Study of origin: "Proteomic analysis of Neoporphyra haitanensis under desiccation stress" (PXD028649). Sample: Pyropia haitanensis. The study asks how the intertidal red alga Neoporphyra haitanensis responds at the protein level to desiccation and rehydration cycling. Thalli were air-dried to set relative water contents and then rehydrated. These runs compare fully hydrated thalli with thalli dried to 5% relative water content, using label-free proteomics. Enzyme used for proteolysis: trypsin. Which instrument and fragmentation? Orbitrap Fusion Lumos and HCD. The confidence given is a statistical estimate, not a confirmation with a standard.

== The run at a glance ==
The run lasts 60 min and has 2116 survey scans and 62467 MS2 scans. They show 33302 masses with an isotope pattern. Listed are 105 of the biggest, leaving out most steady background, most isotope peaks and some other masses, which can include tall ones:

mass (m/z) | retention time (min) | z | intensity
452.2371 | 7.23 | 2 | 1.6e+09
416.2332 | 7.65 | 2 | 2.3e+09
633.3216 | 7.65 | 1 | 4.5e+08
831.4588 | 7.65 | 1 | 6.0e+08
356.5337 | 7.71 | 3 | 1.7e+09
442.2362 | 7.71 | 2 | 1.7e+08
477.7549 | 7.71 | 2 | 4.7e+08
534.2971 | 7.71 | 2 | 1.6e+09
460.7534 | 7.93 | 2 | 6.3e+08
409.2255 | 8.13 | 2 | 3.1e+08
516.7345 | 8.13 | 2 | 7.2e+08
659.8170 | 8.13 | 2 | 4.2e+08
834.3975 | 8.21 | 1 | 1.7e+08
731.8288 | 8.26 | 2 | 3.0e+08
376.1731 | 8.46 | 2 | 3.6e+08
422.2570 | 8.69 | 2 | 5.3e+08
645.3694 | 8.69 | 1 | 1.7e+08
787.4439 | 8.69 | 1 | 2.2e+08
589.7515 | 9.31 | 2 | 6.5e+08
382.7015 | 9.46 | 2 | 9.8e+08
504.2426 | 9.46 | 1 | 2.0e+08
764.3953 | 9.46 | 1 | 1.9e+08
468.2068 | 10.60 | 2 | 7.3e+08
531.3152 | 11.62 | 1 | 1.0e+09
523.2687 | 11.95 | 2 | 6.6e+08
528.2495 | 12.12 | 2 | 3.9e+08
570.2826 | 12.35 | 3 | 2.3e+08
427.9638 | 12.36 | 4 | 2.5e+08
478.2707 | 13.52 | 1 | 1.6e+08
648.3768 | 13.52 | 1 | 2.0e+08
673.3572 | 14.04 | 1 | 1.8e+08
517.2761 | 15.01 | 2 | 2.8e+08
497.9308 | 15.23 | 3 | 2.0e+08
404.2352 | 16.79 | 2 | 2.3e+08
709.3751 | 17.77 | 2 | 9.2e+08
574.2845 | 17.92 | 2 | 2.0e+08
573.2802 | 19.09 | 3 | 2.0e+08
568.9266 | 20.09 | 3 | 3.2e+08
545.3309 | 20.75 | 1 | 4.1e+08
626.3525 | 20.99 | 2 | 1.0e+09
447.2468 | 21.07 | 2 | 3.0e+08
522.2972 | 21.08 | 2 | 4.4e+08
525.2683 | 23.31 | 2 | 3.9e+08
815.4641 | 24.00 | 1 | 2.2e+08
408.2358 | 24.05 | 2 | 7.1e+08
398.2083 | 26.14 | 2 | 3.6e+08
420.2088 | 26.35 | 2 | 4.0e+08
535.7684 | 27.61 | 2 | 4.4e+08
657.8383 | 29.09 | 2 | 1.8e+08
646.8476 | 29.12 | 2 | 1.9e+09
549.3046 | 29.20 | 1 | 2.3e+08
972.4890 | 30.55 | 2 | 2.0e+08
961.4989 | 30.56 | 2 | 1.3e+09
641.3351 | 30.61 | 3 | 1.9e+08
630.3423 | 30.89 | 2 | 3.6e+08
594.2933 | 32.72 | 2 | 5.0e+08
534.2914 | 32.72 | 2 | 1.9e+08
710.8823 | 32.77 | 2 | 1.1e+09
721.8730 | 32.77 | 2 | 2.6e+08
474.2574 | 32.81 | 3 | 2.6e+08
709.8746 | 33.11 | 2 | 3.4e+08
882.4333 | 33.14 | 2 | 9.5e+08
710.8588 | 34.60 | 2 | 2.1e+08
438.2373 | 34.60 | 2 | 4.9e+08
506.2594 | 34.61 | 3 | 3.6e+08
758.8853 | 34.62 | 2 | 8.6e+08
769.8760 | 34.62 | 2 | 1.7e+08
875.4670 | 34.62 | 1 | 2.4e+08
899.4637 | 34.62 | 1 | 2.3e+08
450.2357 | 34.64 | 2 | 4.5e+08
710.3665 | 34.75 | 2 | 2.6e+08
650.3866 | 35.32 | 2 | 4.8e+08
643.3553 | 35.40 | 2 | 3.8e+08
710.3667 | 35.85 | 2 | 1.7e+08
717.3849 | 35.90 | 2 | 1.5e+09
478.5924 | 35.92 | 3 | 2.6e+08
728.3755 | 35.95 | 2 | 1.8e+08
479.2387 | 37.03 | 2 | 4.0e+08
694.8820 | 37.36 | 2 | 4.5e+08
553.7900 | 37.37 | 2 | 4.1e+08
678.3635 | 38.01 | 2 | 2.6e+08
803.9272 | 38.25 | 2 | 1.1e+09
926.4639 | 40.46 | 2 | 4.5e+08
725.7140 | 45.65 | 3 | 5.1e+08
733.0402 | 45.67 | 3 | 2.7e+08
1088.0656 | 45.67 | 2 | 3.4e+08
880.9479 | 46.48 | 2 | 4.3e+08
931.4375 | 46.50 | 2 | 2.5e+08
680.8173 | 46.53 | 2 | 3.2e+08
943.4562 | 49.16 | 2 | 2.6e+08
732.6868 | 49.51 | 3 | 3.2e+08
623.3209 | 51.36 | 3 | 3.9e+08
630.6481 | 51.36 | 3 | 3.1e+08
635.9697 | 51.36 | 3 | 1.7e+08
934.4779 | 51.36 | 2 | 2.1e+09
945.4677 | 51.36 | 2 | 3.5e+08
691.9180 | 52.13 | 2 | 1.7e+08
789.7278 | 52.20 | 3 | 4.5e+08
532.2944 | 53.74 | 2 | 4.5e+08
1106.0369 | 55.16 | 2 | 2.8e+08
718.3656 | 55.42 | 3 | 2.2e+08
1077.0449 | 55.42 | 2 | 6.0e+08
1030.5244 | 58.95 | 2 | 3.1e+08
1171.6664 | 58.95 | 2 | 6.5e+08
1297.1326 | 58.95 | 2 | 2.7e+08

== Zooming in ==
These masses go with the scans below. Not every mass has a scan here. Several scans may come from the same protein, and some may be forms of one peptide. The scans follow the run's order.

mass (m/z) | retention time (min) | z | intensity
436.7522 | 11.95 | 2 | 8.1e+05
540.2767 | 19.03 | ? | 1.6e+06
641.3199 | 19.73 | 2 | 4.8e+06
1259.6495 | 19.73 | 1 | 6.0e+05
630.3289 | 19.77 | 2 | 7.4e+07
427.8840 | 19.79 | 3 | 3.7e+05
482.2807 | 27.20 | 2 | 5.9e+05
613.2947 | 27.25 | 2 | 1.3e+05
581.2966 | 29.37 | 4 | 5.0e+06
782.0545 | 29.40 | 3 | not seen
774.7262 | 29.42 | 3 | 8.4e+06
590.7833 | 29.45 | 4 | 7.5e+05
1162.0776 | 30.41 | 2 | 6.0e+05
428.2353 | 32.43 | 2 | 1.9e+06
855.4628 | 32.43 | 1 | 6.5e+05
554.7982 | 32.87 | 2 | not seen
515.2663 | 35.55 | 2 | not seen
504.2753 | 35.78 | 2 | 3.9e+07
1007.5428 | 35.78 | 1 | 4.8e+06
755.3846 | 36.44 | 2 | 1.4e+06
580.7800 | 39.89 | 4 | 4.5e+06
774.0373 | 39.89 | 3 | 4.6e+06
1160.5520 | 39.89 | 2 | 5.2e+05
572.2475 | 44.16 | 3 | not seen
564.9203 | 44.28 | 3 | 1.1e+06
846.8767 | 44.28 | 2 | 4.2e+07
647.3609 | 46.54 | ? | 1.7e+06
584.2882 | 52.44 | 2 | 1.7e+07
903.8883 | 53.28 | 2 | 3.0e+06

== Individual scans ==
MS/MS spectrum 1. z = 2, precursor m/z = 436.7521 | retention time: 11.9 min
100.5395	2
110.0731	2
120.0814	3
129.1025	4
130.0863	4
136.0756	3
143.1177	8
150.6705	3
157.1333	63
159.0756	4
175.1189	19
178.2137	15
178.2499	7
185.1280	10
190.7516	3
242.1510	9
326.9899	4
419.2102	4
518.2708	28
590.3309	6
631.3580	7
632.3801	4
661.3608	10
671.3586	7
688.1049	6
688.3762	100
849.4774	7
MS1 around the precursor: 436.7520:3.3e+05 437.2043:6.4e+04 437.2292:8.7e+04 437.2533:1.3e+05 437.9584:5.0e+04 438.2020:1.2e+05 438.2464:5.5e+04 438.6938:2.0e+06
Explained peaks: 175.1189 y1+ +R; 518.2708 y4+ +TNQ; 631.3580 y5+ +I; 688.3762 y6+ +G; 185.1280 b2+ +AI; 242.1510 b3+ +G; 671.3586 y6-NH3+; 157.1333 a2+
Peptide candidates:
* AIGITNQR - 95%

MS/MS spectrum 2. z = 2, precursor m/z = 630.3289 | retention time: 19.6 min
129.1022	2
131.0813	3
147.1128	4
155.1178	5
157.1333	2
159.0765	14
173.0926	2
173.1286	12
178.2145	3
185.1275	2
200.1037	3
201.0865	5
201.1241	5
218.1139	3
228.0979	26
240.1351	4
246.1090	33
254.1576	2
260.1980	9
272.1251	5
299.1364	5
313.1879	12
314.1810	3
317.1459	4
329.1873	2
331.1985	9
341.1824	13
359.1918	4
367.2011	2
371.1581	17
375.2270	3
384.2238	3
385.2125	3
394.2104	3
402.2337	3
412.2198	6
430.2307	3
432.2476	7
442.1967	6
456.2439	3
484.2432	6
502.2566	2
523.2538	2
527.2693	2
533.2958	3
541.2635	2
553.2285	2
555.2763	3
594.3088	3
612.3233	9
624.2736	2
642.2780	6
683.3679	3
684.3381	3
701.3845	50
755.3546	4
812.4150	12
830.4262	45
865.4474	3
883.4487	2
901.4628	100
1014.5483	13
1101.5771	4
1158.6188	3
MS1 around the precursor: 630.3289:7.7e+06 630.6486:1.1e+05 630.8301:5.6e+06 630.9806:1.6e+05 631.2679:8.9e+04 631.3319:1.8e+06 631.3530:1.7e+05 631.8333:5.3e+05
Explained peaks: 147.1128 y1+ +K; 260.1980 y2+ +L; 375.2270 y3+ +D; 432.2476 y4+ +G; 533.2958 y5+ +T; 701.3845 y7+ +AP; 830.4262 y8+ +E; 901.4628 y9+ +A; 1014.5483 y10+ +I; 1101.5771 y11+ +S; 159.0765 b2+ +TG; 246.1090 b3+ +S; 359.1918 b4+ +I; 430.2307 b5+ +A; 129.1022 y1-H2O+; 683.3679 y7-H2O+; 812.4150 y8-H2O+; 883.4487 y9-H2O+; 228.0979 b3-H2O+; 341.1824 b4-H2O+; 412.2198 b5-H2O+; 541.2635 b6-H2O+; 131.0813 a2+; 218.1139 a3+; 331.1985 a4+; 402.2337 a5+; 157.1333 internal IA-CO; 173.0926 internal AE-CO; 173.1286 internal SI-CO; 185.1275 internal IA; 201.0865 internal AE; 201.1241 internal SI; 272.1251 internal AEA; 371.1581 internal PTGD; 484.2432 internal PTGDL
Peptide candidates:
* TGSIAEAPTGDLK - 95%

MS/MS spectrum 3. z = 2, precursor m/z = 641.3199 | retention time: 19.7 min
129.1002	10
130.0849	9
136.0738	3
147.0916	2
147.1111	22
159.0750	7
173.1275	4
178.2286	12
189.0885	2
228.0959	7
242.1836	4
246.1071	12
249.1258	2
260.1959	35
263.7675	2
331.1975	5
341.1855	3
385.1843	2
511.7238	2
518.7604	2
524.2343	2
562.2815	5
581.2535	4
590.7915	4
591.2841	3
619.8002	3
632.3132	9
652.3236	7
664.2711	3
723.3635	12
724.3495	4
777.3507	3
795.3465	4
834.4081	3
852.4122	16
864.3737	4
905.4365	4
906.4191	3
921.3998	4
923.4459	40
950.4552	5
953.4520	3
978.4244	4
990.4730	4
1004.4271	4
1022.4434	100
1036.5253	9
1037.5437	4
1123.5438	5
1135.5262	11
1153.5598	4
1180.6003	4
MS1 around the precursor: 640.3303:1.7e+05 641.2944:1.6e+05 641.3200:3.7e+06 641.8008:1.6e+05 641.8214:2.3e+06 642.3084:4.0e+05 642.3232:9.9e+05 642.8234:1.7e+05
Relative to scan 2, this peptide measures about 21.98 Da heavier. Shared peaks include that scan's b2+, b3+, y1+ and y2+. Shifted by that mass: that scan's y7+ to 723.3635, y8+ to 852.4122, y9+ to 923.4459, y10+ to 1036.5253, y11+ to 1123.5438.
Explained peaks: 147.1111 y1+ +K; 260.1959 y2+ +L; 652.3236 y6+; 723.3635 y7+ +A; 852.4122 y8+ +E; 923.4459 y9+ +A; 1036.5253 y10+ +I; 518.7604 y10++; 1123.5438 y11+ +S; 562.2815 y11++; 1180.6003 y12+ +G; 590.7915 y12++; 159.0750 b2+ +TG; 246.1071 b3+ +S; 1022.4434 b11+; 1135.5262 b12+ +L; 129.1002 y1-H2O+; 130.0849 y1-NH3+; 242.1836 y2-H2O+; 834.4081 y8-H2O+; 905.4365 y9-H2O+; 906.4191 y9-NH3+; 228.0959 b3-H2O+; 341.1855 b4-H2O+; 1004.4271 b11-H2O+; 632.3132 p-H2O++
Peptide candidates:
* TGSIAEAPTGDLK, carrying a sodium ion in place of a proton (+21.982 Da) at an undetermined site - 90%

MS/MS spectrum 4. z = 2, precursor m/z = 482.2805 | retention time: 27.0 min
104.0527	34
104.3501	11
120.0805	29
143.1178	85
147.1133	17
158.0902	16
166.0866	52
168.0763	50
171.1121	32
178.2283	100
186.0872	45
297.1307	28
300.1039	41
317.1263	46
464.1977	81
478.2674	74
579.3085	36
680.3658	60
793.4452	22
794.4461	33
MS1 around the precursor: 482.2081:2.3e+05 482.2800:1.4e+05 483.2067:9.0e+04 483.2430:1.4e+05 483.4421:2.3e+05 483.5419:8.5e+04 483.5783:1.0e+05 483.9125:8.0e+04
Explained peaks: 147.1133 y1+ +K; 478.2674 y4+ +PAY; 579.3085 y5+ +T; 680.3658 y6+ +T; 793.4452 y7+ +L; 171.1121 b2+ +GL; 143.1178 a2+
Peptide candidates:
* GLLTTPAYK - 95%

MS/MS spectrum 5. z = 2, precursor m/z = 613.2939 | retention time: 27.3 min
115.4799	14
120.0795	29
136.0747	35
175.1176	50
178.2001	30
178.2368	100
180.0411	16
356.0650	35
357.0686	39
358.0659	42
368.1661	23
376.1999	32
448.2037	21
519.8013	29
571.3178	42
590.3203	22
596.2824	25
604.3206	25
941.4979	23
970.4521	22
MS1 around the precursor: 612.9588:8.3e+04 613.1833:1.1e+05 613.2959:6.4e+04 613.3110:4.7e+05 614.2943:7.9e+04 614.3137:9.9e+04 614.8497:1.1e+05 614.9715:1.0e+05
Explained peaks: none
Peptide candidates: unidentified

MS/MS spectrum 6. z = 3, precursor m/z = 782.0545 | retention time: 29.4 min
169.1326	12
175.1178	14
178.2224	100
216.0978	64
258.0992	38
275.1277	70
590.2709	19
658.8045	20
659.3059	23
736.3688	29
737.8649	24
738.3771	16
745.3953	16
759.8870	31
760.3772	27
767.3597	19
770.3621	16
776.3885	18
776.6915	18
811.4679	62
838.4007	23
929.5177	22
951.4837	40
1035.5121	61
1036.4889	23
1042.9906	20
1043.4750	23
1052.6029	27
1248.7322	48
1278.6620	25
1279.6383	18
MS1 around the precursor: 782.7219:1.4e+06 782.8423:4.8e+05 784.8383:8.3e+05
Explained peaks: 767.3597 y8+; 838.4007 y9+ +A; 951.4837 y10+ +L; 1278.6620 y13+ +NNV; 1035.5121 y20++; 736.3688 y21+++ +H; 275.1277 b2+ +HH; 1042.9906 b20++; 737.8649 y15-NH3++; 776.3885 p-NH3+++
Peptide candidates:
* HHNTYVTNVNNVLAGENGGALK with a sodium ion in place of a proton (+21.982 Da) (unlocalised) - 40%

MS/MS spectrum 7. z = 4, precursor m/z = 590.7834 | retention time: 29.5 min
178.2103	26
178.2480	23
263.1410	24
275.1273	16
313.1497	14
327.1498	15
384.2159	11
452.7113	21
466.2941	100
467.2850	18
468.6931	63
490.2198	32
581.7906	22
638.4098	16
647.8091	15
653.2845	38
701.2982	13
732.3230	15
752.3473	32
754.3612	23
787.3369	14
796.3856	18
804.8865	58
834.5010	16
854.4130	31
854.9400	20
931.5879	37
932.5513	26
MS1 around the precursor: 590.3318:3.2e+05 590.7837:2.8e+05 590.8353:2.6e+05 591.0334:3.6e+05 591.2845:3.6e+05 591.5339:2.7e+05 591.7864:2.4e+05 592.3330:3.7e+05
Explained peaks: 754.3612 y15++; 804.8865 y16++ +T; 854.4130 y17++ +V; 275.1273 b2+ +HH; 490.2198 b4+ +NT; 653.2845 b5+ +Y; 752.3473 b6+ +V; 647.8091 b11++; 581.7906 y12-H2O++; 796.3856 y16-NH3++
Peptide candidates:
* HHNTYVTNVNNVLAGENGGALK, carrying a calcium ion in place of two protons (+37.947 Da) at an undetermined site - 40%

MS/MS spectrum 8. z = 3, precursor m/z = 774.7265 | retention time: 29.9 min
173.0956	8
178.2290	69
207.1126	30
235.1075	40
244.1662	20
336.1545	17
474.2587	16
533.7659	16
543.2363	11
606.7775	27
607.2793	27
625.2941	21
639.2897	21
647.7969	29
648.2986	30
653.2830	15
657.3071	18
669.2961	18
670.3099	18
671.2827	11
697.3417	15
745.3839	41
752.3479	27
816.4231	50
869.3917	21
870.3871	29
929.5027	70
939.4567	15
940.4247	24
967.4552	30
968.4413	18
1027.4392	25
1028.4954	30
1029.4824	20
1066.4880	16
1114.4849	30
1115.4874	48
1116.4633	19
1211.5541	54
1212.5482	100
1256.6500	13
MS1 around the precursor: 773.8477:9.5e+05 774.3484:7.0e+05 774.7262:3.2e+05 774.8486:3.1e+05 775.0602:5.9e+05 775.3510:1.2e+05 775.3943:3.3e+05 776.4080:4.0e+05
Explained peaks: 745.3839 y8+; 816.4231 y9+ +A; 929.5027 y10+ +L; 1256.6500 y13+ +NNV; 653.2830 b5+; 752.3479 b6+ +V; 967.4552 b8+ +TN; 1066.4880 b9+ +V; 533.7659 b9++; 647.7969 b11++ +NN; 697.3417 b12++ +V; 939.4567 b17++; 639.2897 b11-NH3++; 648.2986 b11++ M+1
Peptide candidates:
* HHNTYVTNVNNVLAGENGGALK - 90%

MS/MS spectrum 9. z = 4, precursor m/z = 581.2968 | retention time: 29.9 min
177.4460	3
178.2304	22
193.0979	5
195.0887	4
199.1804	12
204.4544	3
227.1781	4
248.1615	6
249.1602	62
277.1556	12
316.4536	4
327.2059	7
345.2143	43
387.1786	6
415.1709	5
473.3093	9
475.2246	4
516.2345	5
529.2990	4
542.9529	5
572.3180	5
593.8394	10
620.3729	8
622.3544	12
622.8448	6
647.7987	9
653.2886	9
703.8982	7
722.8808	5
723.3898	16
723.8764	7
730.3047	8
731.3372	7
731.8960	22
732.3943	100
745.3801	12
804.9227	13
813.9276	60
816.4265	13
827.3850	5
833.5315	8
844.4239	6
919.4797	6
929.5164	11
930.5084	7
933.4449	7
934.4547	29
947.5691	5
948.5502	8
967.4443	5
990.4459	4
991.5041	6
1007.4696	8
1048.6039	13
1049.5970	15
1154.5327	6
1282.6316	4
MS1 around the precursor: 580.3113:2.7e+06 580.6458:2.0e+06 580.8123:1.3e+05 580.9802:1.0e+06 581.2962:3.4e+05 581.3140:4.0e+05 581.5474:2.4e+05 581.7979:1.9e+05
The same neutral mass as scan 8, at another charge and at about the same time. Shared peaks include scan 8's b5+, b8+, b11++, y8+, y9+ and y10+.
Explained peaks: 745.3801 y8+; 816.4265 y9+ +A; 929.5164 y10+ +L; 195.0887 b3++ +HHN; 653.2886 b5+ +TY; 967.4443 b8+ +VTN; 647.7987 b11++ +VNN; 475.2246 b8-H2O++
Peptide candidates:
* HHNTYVTNVNNVLAGENGGALK - 90%

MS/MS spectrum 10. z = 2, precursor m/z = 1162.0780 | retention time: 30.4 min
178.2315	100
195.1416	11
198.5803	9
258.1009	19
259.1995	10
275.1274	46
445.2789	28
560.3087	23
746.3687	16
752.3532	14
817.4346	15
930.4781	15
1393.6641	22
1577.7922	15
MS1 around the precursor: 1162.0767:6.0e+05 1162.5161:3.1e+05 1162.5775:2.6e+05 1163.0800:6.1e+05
Compared with scan 8, the neutral mass is about 0.98 Da heavier. Shared peaks include scan 8's b6+. Shifted by that mass: that scan's y8+ to 746.3687, y10+ to 930.4781.
Explained peaks: 445.2789 y5+; 560.3087 y6+ +N[Deamidated]; 746.3687 y8+ +GE; 930.4781 y10+ +LA; 275.1274 b2+ +HH; 752.3532 b6+; 1393.6641 b12+; 1577.7922 b14+ +LA
Peptide candidates:
* HHNTYVTNVNNVLAGEN[Deamidated]GGALK - 90%

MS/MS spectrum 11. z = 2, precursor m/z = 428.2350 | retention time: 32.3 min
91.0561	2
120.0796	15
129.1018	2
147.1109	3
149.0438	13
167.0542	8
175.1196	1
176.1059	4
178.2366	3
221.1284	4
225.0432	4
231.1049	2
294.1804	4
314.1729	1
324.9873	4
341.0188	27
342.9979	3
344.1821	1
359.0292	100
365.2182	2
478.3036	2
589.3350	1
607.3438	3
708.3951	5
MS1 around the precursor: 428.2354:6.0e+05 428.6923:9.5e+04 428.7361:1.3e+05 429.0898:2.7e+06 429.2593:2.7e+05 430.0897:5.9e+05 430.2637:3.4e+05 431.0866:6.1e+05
Explained peaks: 147.1109 y1+ +K; 294.1804 y2+ +F; 365.2182 y3+ +A; 478.3036 y4+ +L; 607.3438 y5+ +E; 708.3951 y6+ +T; 129.1018 y1-H2O+; 589.3350 y5-H2O+; 221.1284 a2+; 120.0796 imm. F
Peptide candidates:
* FTELAFK - 99%

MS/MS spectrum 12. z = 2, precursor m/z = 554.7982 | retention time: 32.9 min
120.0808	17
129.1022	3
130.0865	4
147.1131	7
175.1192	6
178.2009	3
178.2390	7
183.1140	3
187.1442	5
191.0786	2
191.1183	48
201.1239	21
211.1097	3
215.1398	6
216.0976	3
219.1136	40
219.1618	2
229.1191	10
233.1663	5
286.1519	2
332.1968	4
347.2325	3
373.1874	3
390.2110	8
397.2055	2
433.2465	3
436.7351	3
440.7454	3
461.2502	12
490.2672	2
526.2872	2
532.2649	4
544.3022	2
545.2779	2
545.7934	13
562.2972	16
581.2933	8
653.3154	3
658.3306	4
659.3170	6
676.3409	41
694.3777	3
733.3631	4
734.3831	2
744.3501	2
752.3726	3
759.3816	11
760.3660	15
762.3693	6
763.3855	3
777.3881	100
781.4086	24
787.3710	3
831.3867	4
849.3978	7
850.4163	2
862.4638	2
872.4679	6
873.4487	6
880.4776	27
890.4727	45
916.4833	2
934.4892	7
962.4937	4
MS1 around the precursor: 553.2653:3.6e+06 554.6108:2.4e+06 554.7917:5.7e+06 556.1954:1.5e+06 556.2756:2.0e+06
Explained peaks: 147.1131 y1+ +K; 347.2325 y3+ +SI; 581.2933 y5+ +PD[Cation:Na]; 694.3777 y6+ +L; 781.4086 y7+ +S; 880.4776 y8+ +V; 440.7454 y8++; 229.1191 b2+ +EV; 762.3693 b7+; 849.3978 b8+ +S; 962.4937 b9+ +I; 129.1022 y1-H2O+; 130.0865 y1-NH3+; 862.4638 y8-H2O+; 211.1097 b2-H2O+; 397.2055 b4-H2O+; 744.3501 b7-H2O+; 831.3867 b8-H2O+; 201.1239 a2+; 934.4892 a9+; 545.7934 p-H2O++
Peptide candidates:
* EVVSLPDSIK, carrying a sodium ion in place of a proton (+21.982 Da) at an undetermined site - 90%

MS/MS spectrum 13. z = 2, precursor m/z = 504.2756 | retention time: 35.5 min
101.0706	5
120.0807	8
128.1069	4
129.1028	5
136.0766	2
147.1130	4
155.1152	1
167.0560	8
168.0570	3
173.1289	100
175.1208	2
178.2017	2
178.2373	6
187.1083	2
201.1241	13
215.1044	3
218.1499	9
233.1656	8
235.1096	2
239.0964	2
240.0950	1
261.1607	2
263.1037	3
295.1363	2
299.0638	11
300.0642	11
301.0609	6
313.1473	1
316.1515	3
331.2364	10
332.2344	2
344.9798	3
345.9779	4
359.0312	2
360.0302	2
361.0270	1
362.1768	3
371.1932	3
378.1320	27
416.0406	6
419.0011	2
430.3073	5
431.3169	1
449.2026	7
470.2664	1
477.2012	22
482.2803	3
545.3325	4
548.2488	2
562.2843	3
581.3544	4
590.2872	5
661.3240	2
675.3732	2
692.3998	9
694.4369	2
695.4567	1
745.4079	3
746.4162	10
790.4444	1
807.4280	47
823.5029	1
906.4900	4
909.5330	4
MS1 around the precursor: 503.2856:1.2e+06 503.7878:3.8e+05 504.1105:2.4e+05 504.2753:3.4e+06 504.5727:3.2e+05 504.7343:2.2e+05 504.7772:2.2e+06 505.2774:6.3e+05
Explained peaks: 147.1130 y1+ +K; 218.1499 y2+ +A; 331.2364 y3+ +I; 430.3073 y4+ +V; 545.3325 y5+ +D; 692.3998 y6+ +F; 807.4280 y7+ +D; 906.4900 y8+ +V; 201.1241 b2+ +TV; 316.1515 b3+ +D; 129.1028 y1-H2O+; 675.3732 y6-NH3+; 173.1289 a2+; 187.1083 internal VD-CO; 215.1044 internal VD; 235.1096 internal DF-CO; 263.1037 internal DF; 378.1320 internal DFD; 477.2012 internal VDFD; 120.0807 imm. F
Peptide candidates:
* TVDFDVIAK - 99%

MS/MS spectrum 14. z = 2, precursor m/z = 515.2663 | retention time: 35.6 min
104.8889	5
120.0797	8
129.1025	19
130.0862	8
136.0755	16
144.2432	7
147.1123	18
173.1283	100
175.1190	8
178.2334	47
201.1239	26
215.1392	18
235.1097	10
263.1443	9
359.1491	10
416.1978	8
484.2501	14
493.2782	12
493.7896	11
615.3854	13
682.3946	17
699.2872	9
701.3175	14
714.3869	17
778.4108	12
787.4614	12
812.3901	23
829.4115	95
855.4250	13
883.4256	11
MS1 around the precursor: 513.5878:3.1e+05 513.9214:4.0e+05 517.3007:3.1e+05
Compared with scan 13, this peptide measures about 21.98 Da heavier. Recurring here: scan 13's b2+ and y1+. Moved by the same mass: scan 13's y6+ to 714.3869, y7+ to 829.4115.
Explained peaks: 147.1123 y1+ +K; 714.3869 y6+; 829.4115 y7+ +D; 201.1239 b2+ +TV; 699.2872 b6+; 812.3901 b7+ +I; 883.4256 b8+ +A; 129.1025 y1-H2O+; 130.0862 y1-NH3+; 173.1283 a2+; 855.4250 a8+; 120.0797 imm. F
Peptide candidates:
* TVDFDVIAK, carrying a sodium ion in place of a proton (+21.982 Da) at an undetermined site - 90%

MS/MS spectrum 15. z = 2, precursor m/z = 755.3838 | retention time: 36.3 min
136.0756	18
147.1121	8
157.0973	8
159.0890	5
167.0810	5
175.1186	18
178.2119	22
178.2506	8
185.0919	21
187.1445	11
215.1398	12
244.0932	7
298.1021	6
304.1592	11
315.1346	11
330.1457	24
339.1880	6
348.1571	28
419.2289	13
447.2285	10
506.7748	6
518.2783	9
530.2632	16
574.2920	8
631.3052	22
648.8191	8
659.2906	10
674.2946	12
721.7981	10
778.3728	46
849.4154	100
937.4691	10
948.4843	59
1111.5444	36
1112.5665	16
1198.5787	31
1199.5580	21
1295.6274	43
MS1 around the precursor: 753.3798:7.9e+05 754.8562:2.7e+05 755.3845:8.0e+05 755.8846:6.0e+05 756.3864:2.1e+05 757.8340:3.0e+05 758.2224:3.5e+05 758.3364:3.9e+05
Explained peaks: 175.1186 y1+ +R; 304.1592 y2+ +E; 530.2632 y4+ +PE; 631.3052 y5+ +T; 778.3728 y6+ +F; 849.4154 y7+ +A; 948.4843 y8+ +V; 1111.5444 y9+ +Y; 1198.5787 y10+ +S; 1295.6274 y11+ +P; 215.1398 b2+ +IT; 187.1445 a2+; 157.0973 internal PS-CO; 167.0810 internal PS-H2O; 185.0919 internal PS; 330.1457 internal PSY-H2O; 348.1571 internal PSY; 419.2289 internal VAFT; 447.2285 internal PSYV; 136.0756 imm. Y
Peptide candidates:
* ITPSYVAFTPEER - 99%

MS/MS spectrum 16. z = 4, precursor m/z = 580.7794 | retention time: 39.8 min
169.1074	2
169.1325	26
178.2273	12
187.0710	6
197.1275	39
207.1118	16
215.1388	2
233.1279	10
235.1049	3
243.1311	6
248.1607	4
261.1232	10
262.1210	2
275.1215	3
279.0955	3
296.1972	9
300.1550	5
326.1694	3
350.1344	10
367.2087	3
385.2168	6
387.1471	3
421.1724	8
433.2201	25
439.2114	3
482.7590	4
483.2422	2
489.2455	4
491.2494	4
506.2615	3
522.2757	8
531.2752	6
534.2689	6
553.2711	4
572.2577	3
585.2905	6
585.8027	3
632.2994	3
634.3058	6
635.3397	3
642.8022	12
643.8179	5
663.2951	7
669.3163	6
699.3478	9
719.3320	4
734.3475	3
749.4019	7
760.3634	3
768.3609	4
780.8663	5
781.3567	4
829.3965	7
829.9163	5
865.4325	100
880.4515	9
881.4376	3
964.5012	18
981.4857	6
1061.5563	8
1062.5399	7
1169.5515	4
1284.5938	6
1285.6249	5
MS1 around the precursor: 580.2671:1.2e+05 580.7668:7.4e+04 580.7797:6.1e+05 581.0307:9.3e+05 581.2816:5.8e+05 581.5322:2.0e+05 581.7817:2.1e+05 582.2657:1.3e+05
Explained peaks: 248.1607 y2+ +TK; 385.2168 y3+ +H; 522.2757 y4+ +H; 749.4019 y6+ +NI; 880.4515 y7+ +M; 981.4857 y8+ +T; 491.2494 y8++; 1169.5515 y10+ +ST; 585.2905 y10++; 1284.5938 y11+ +D; 642.8022 y11++; 699.3478 y12++ +I; 780.8663 y13++ +Y; 829.3965 y14++ +P; 553.2711 y14+++; 235.1049 b2+ +AY; 350.1344 b3+ +D; 421.1724 b4+ +A; 663.2951 b6+ +LE; 760.3634 b7+ +P; 367.2087 y3-H2O+; 207.1118 a2+; 300.1550 internal DAL
Peptide candidates:
* AYDALEPYIDSTTMNIHHTK - 99%

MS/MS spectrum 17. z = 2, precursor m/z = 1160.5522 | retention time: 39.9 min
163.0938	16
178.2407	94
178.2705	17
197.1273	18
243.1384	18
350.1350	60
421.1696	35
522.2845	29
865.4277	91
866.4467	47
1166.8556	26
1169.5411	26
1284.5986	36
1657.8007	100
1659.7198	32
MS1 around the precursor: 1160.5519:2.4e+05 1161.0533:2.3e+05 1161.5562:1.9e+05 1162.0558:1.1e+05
Same neutral mass as scan 16, at another charge and at about the same time. The peaks in common include that scan's b3+, b4+ and y11+.
Explained peaks: 1284.5986 y11+; 1657.8007 y14+ +PYI; 350.1350 b3+ +AYD; 421.1696 b4+ +A
Peptide candidates:
* AYDALEPYIDSTTMNIHHTK - 90%

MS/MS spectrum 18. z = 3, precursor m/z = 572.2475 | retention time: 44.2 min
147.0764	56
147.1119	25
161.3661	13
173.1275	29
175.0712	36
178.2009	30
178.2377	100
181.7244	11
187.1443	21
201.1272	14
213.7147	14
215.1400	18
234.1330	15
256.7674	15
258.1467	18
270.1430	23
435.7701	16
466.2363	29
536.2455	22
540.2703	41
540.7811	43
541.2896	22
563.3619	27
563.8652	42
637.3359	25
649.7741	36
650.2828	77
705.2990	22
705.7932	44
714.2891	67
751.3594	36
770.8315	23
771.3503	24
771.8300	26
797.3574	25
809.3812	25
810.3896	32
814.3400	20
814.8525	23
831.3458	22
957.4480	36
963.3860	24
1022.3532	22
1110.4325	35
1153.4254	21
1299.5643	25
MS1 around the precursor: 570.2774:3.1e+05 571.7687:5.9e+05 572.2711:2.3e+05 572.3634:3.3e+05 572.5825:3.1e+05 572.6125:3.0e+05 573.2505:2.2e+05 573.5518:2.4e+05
Explained peaks: none
Peptide candidates: unassigned

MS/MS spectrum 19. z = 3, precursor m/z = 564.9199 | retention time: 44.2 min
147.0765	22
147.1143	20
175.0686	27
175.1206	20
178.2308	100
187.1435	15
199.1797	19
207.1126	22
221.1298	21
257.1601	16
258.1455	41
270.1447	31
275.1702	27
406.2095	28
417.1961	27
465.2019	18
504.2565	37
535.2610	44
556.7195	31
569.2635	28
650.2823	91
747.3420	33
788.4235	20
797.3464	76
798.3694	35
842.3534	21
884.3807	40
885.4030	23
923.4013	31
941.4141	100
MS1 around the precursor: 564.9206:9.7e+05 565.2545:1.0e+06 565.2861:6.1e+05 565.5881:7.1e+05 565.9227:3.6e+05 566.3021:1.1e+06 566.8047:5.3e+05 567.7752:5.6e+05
Explained peaks: 147.1143 y1+ +K; 275.1702 y2+ +Q; 406.2095 y3+ +M; 535.2610 y4+ +E; 650.2823 y5+ +D; 797.3464 y6+ +F; 884.3807 y7+ +S; 941.4141 y8+ +G; 175.0686 b2+ +SS; 417.1961 b4+ +IE; 257.1601 y2-H2O+; 258.1455 y2-NH3+; 923.4013 y8-H2O+; 270.1447 b3-H2O+; 147.0765 a2+
Peptide candidates:
* SSIESTFGSFDEMQK - 99%

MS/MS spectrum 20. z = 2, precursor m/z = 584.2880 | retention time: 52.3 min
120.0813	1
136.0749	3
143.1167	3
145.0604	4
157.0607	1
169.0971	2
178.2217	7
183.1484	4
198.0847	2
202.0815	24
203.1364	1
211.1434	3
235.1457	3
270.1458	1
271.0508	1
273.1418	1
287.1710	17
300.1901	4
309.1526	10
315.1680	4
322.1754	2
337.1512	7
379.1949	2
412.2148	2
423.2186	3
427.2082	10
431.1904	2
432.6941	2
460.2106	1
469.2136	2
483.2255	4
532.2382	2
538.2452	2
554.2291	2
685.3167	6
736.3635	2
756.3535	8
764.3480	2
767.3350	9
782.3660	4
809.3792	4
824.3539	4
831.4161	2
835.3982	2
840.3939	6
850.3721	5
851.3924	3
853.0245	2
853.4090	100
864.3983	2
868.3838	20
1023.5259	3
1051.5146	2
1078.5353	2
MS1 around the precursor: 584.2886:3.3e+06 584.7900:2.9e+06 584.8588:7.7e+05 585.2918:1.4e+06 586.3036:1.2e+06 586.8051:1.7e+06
Explained peaks: 203.1364 y2+ +LA; 300.1901 y3+ +P; 538.2452 y5+ +D[Cation:Na]T; 685.3167 y6+ +F; 756.3535 y7+ +A; 853.4090 y8+ +P; 1023.5259 y10+ +GL; 145.0604 b2+ +SG; 202.0815 b3+ +G; 315.1680 b4+ +L; 412.2148 b5+ +P; 767.3350 b8+ +AFD[Cation:Na]; 868.3838 b9+ +T; 1078.5353 b11+ +PL; 835.3982 y8-H2O+; 850.3721 b9-H2O+; 287.1710 a4+; 169.0971 internal PA; 183.1484 internal LP-CO; 211.1434 internal LP; 120.0813 imm. F
Peptide candidates:
* SGGLPAFDTPLA with a sodium ion in place of a proton (+21.982 Da); the site is not settled - 90%

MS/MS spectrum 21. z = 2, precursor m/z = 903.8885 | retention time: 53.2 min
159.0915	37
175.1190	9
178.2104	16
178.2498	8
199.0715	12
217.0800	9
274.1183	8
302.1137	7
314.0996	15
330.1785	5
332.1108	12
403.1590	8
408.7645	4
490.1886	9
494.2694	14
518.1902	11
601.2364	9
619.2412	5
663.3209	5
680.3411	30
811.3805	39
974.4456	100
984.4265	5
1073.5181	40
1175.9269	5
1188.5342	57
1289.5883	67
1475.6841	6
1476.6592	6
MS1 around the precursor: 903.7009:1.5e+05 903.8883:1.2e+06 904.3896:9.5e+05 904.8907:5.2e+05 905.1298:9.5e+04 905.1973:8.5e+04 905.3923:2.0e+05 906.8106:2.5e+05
Explained peaks: 175.1190 y1+ +R; 494.2694 y4+ +FAT; 680.3411 y6+ +GE; 811.3805 y7+ +M; 974.4456 y8+ +Y; 1073.5181 y9+ +V; 1188.5342 y10+ +D; 1289.5883 y11+ +T; 1475.6841 y12+ +W; 217.0800 b2+ +DT; 332.1108 b3+ +D; 518.1902 b4+ +W; 619.2412 b5+ +T; 330.1785 y3-NH3+; 663.3209 y6-NH3+; 199.0715 b2-H2O+; 314.0996 b3-H2O+; 601.2364 b5-H2O+; 274.1183 internal DW-CO; 302.1137 internal DW; 159.0915 imm. W
Peptide candidates:
* DTDWTDVYMGEFATR - 99%

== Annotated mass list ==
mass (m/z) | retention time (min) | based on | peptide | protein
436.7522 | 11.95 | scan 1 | AIGITNQR | glycerol kinase (T1UNU8)
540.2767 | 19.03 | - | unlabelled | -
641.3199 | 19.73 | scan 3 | TGSIAEAPTGDLK + a sodium ion in place of a proton (+21.982 Da) (site open) | Superoxide dismutase (J9WJR6)
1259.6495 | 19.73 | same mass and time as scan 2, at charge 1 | TGSIAEAPTGDLK | Superoxide dismutase (J9WJR6)
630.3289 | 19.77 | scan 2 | TGSIAEAPTGDLK | Superoxide dismutase (J9WJR6)
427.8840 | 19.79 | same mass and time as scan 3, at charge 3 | TGSIAEAPTGDLK + a sodium ion in place of a proton (+21.982 Da) (site open) | Superoxide dismutase (J9WJR6)
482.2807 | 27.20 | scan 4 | GLLTTPAYK | glycerol kinase (T1UNU8)
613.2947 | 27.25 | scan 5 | unlabelled | -
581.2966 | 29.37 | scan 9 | HHNTYVTNVNNVLAGENGGALK | Superoxide dismutase (J9WJR6)
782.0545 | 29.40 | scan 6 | HHNTYVTNVNNVLAGENGGALK plus a sodium ion in place of a proton (+21.982 Da), site not determined (only a guess) | Superoxide dismutase (J9WJR6), if the peptide is right
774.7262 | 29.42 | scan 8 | HHNTYVTNVNNVLAGENGGALK | Superoxide dismutase (J9WJR6)
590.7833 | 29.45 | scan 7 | HHNTYVTNVNNVLAGENGGALK with a calcium ion in place of two protons (+37.947 Da) (unlocalised) (only a guess) | Superoxide dismutase (J9WJR6), if the peptide is right
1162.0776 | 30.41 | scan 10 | HHNTYVTNVNNVLAGEN[Deamidated]GGALK | Superoxide dismutase (J9WJR6)
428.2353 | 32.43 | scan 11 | FTELAFK | Uncharacterized protein (A0ACC3CK42)
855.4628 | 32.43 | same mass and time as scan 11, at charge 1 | FTELAFK | Uncharacterized protein (A0ACC3CK42)
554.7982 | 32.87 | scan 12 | EVVSLPDSIK + a sodium ion in place of a proton (+21.982 Da) (site open) | Superoxide dismutase (J9WJR6)
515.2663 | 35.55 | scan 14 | TVDFDVIAK with a sodium ion in place of a proton (+21.982 Da) (unlocalised) | Superoxide dismutase (J9WJR6)
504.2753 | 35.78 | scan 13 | TVDFDVIAK | Superoxide dismutase (J9WJR6)
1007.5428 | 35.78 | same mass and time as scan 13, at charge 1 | TVDFDVIAK | Superoxide dismutase (J9WJR6)
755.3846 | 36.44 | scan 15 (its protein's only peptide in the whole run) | ITPSYVAFTPEER | NyBiP1 (rests on one peptide)
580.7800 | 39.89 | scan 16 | AYDALEPYIDSTTMNIHHTK | Superoxide dismutase (J9WJR6)
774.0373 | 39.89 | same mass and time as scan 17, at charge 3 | AYDALEPYIDSTTMNIHHTK | Superoxide dismutase (J9WJR6)
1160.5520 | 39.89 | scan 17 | AYDALEPYIDSTTMNIHHTK | Superoxide dismutase (J9WJR6)
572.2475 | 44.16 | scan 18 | unlabelled | -
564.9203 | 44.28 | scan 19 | SSIESTFGSFDEMQK | Superoxide dismutase (J9WJR6)
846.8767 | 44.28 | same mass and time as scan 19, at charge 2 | SSIESTFGSFDEMQK | Superoxide dismutase (J9WJR6)
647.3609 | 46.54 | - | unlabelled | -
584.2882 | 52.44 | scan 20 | SGGLPAFDTPLA with a sodium ion in place of a proton (+21.982 Da) (unlocalised) | Superoxide dismutase (J9WJR6)
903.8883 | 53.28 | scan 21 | DTDWTDVYMGEFATR | Uncharacterized protein (A0ACC3BSK8)

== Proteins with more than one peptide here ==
- Scans 1 and 4: 2 peptides of glycerol kinase (T1UNU8, Pyropia haitanensis). These scans cover residues 88-95 and 295-303 of its 576 residues.
- Scans 2, 3, 8, 9, 10, 12, 13, 14, 16, 17, 19 and 20: 7 peptides of Superoxide dismutase (J9WJR6, Pyropia haitanensis). These scans cover residues 11-52, 62-71, 94-121, 198-206 and 213-224 of its 224 residues. Scans 6 and 7 may belong here too.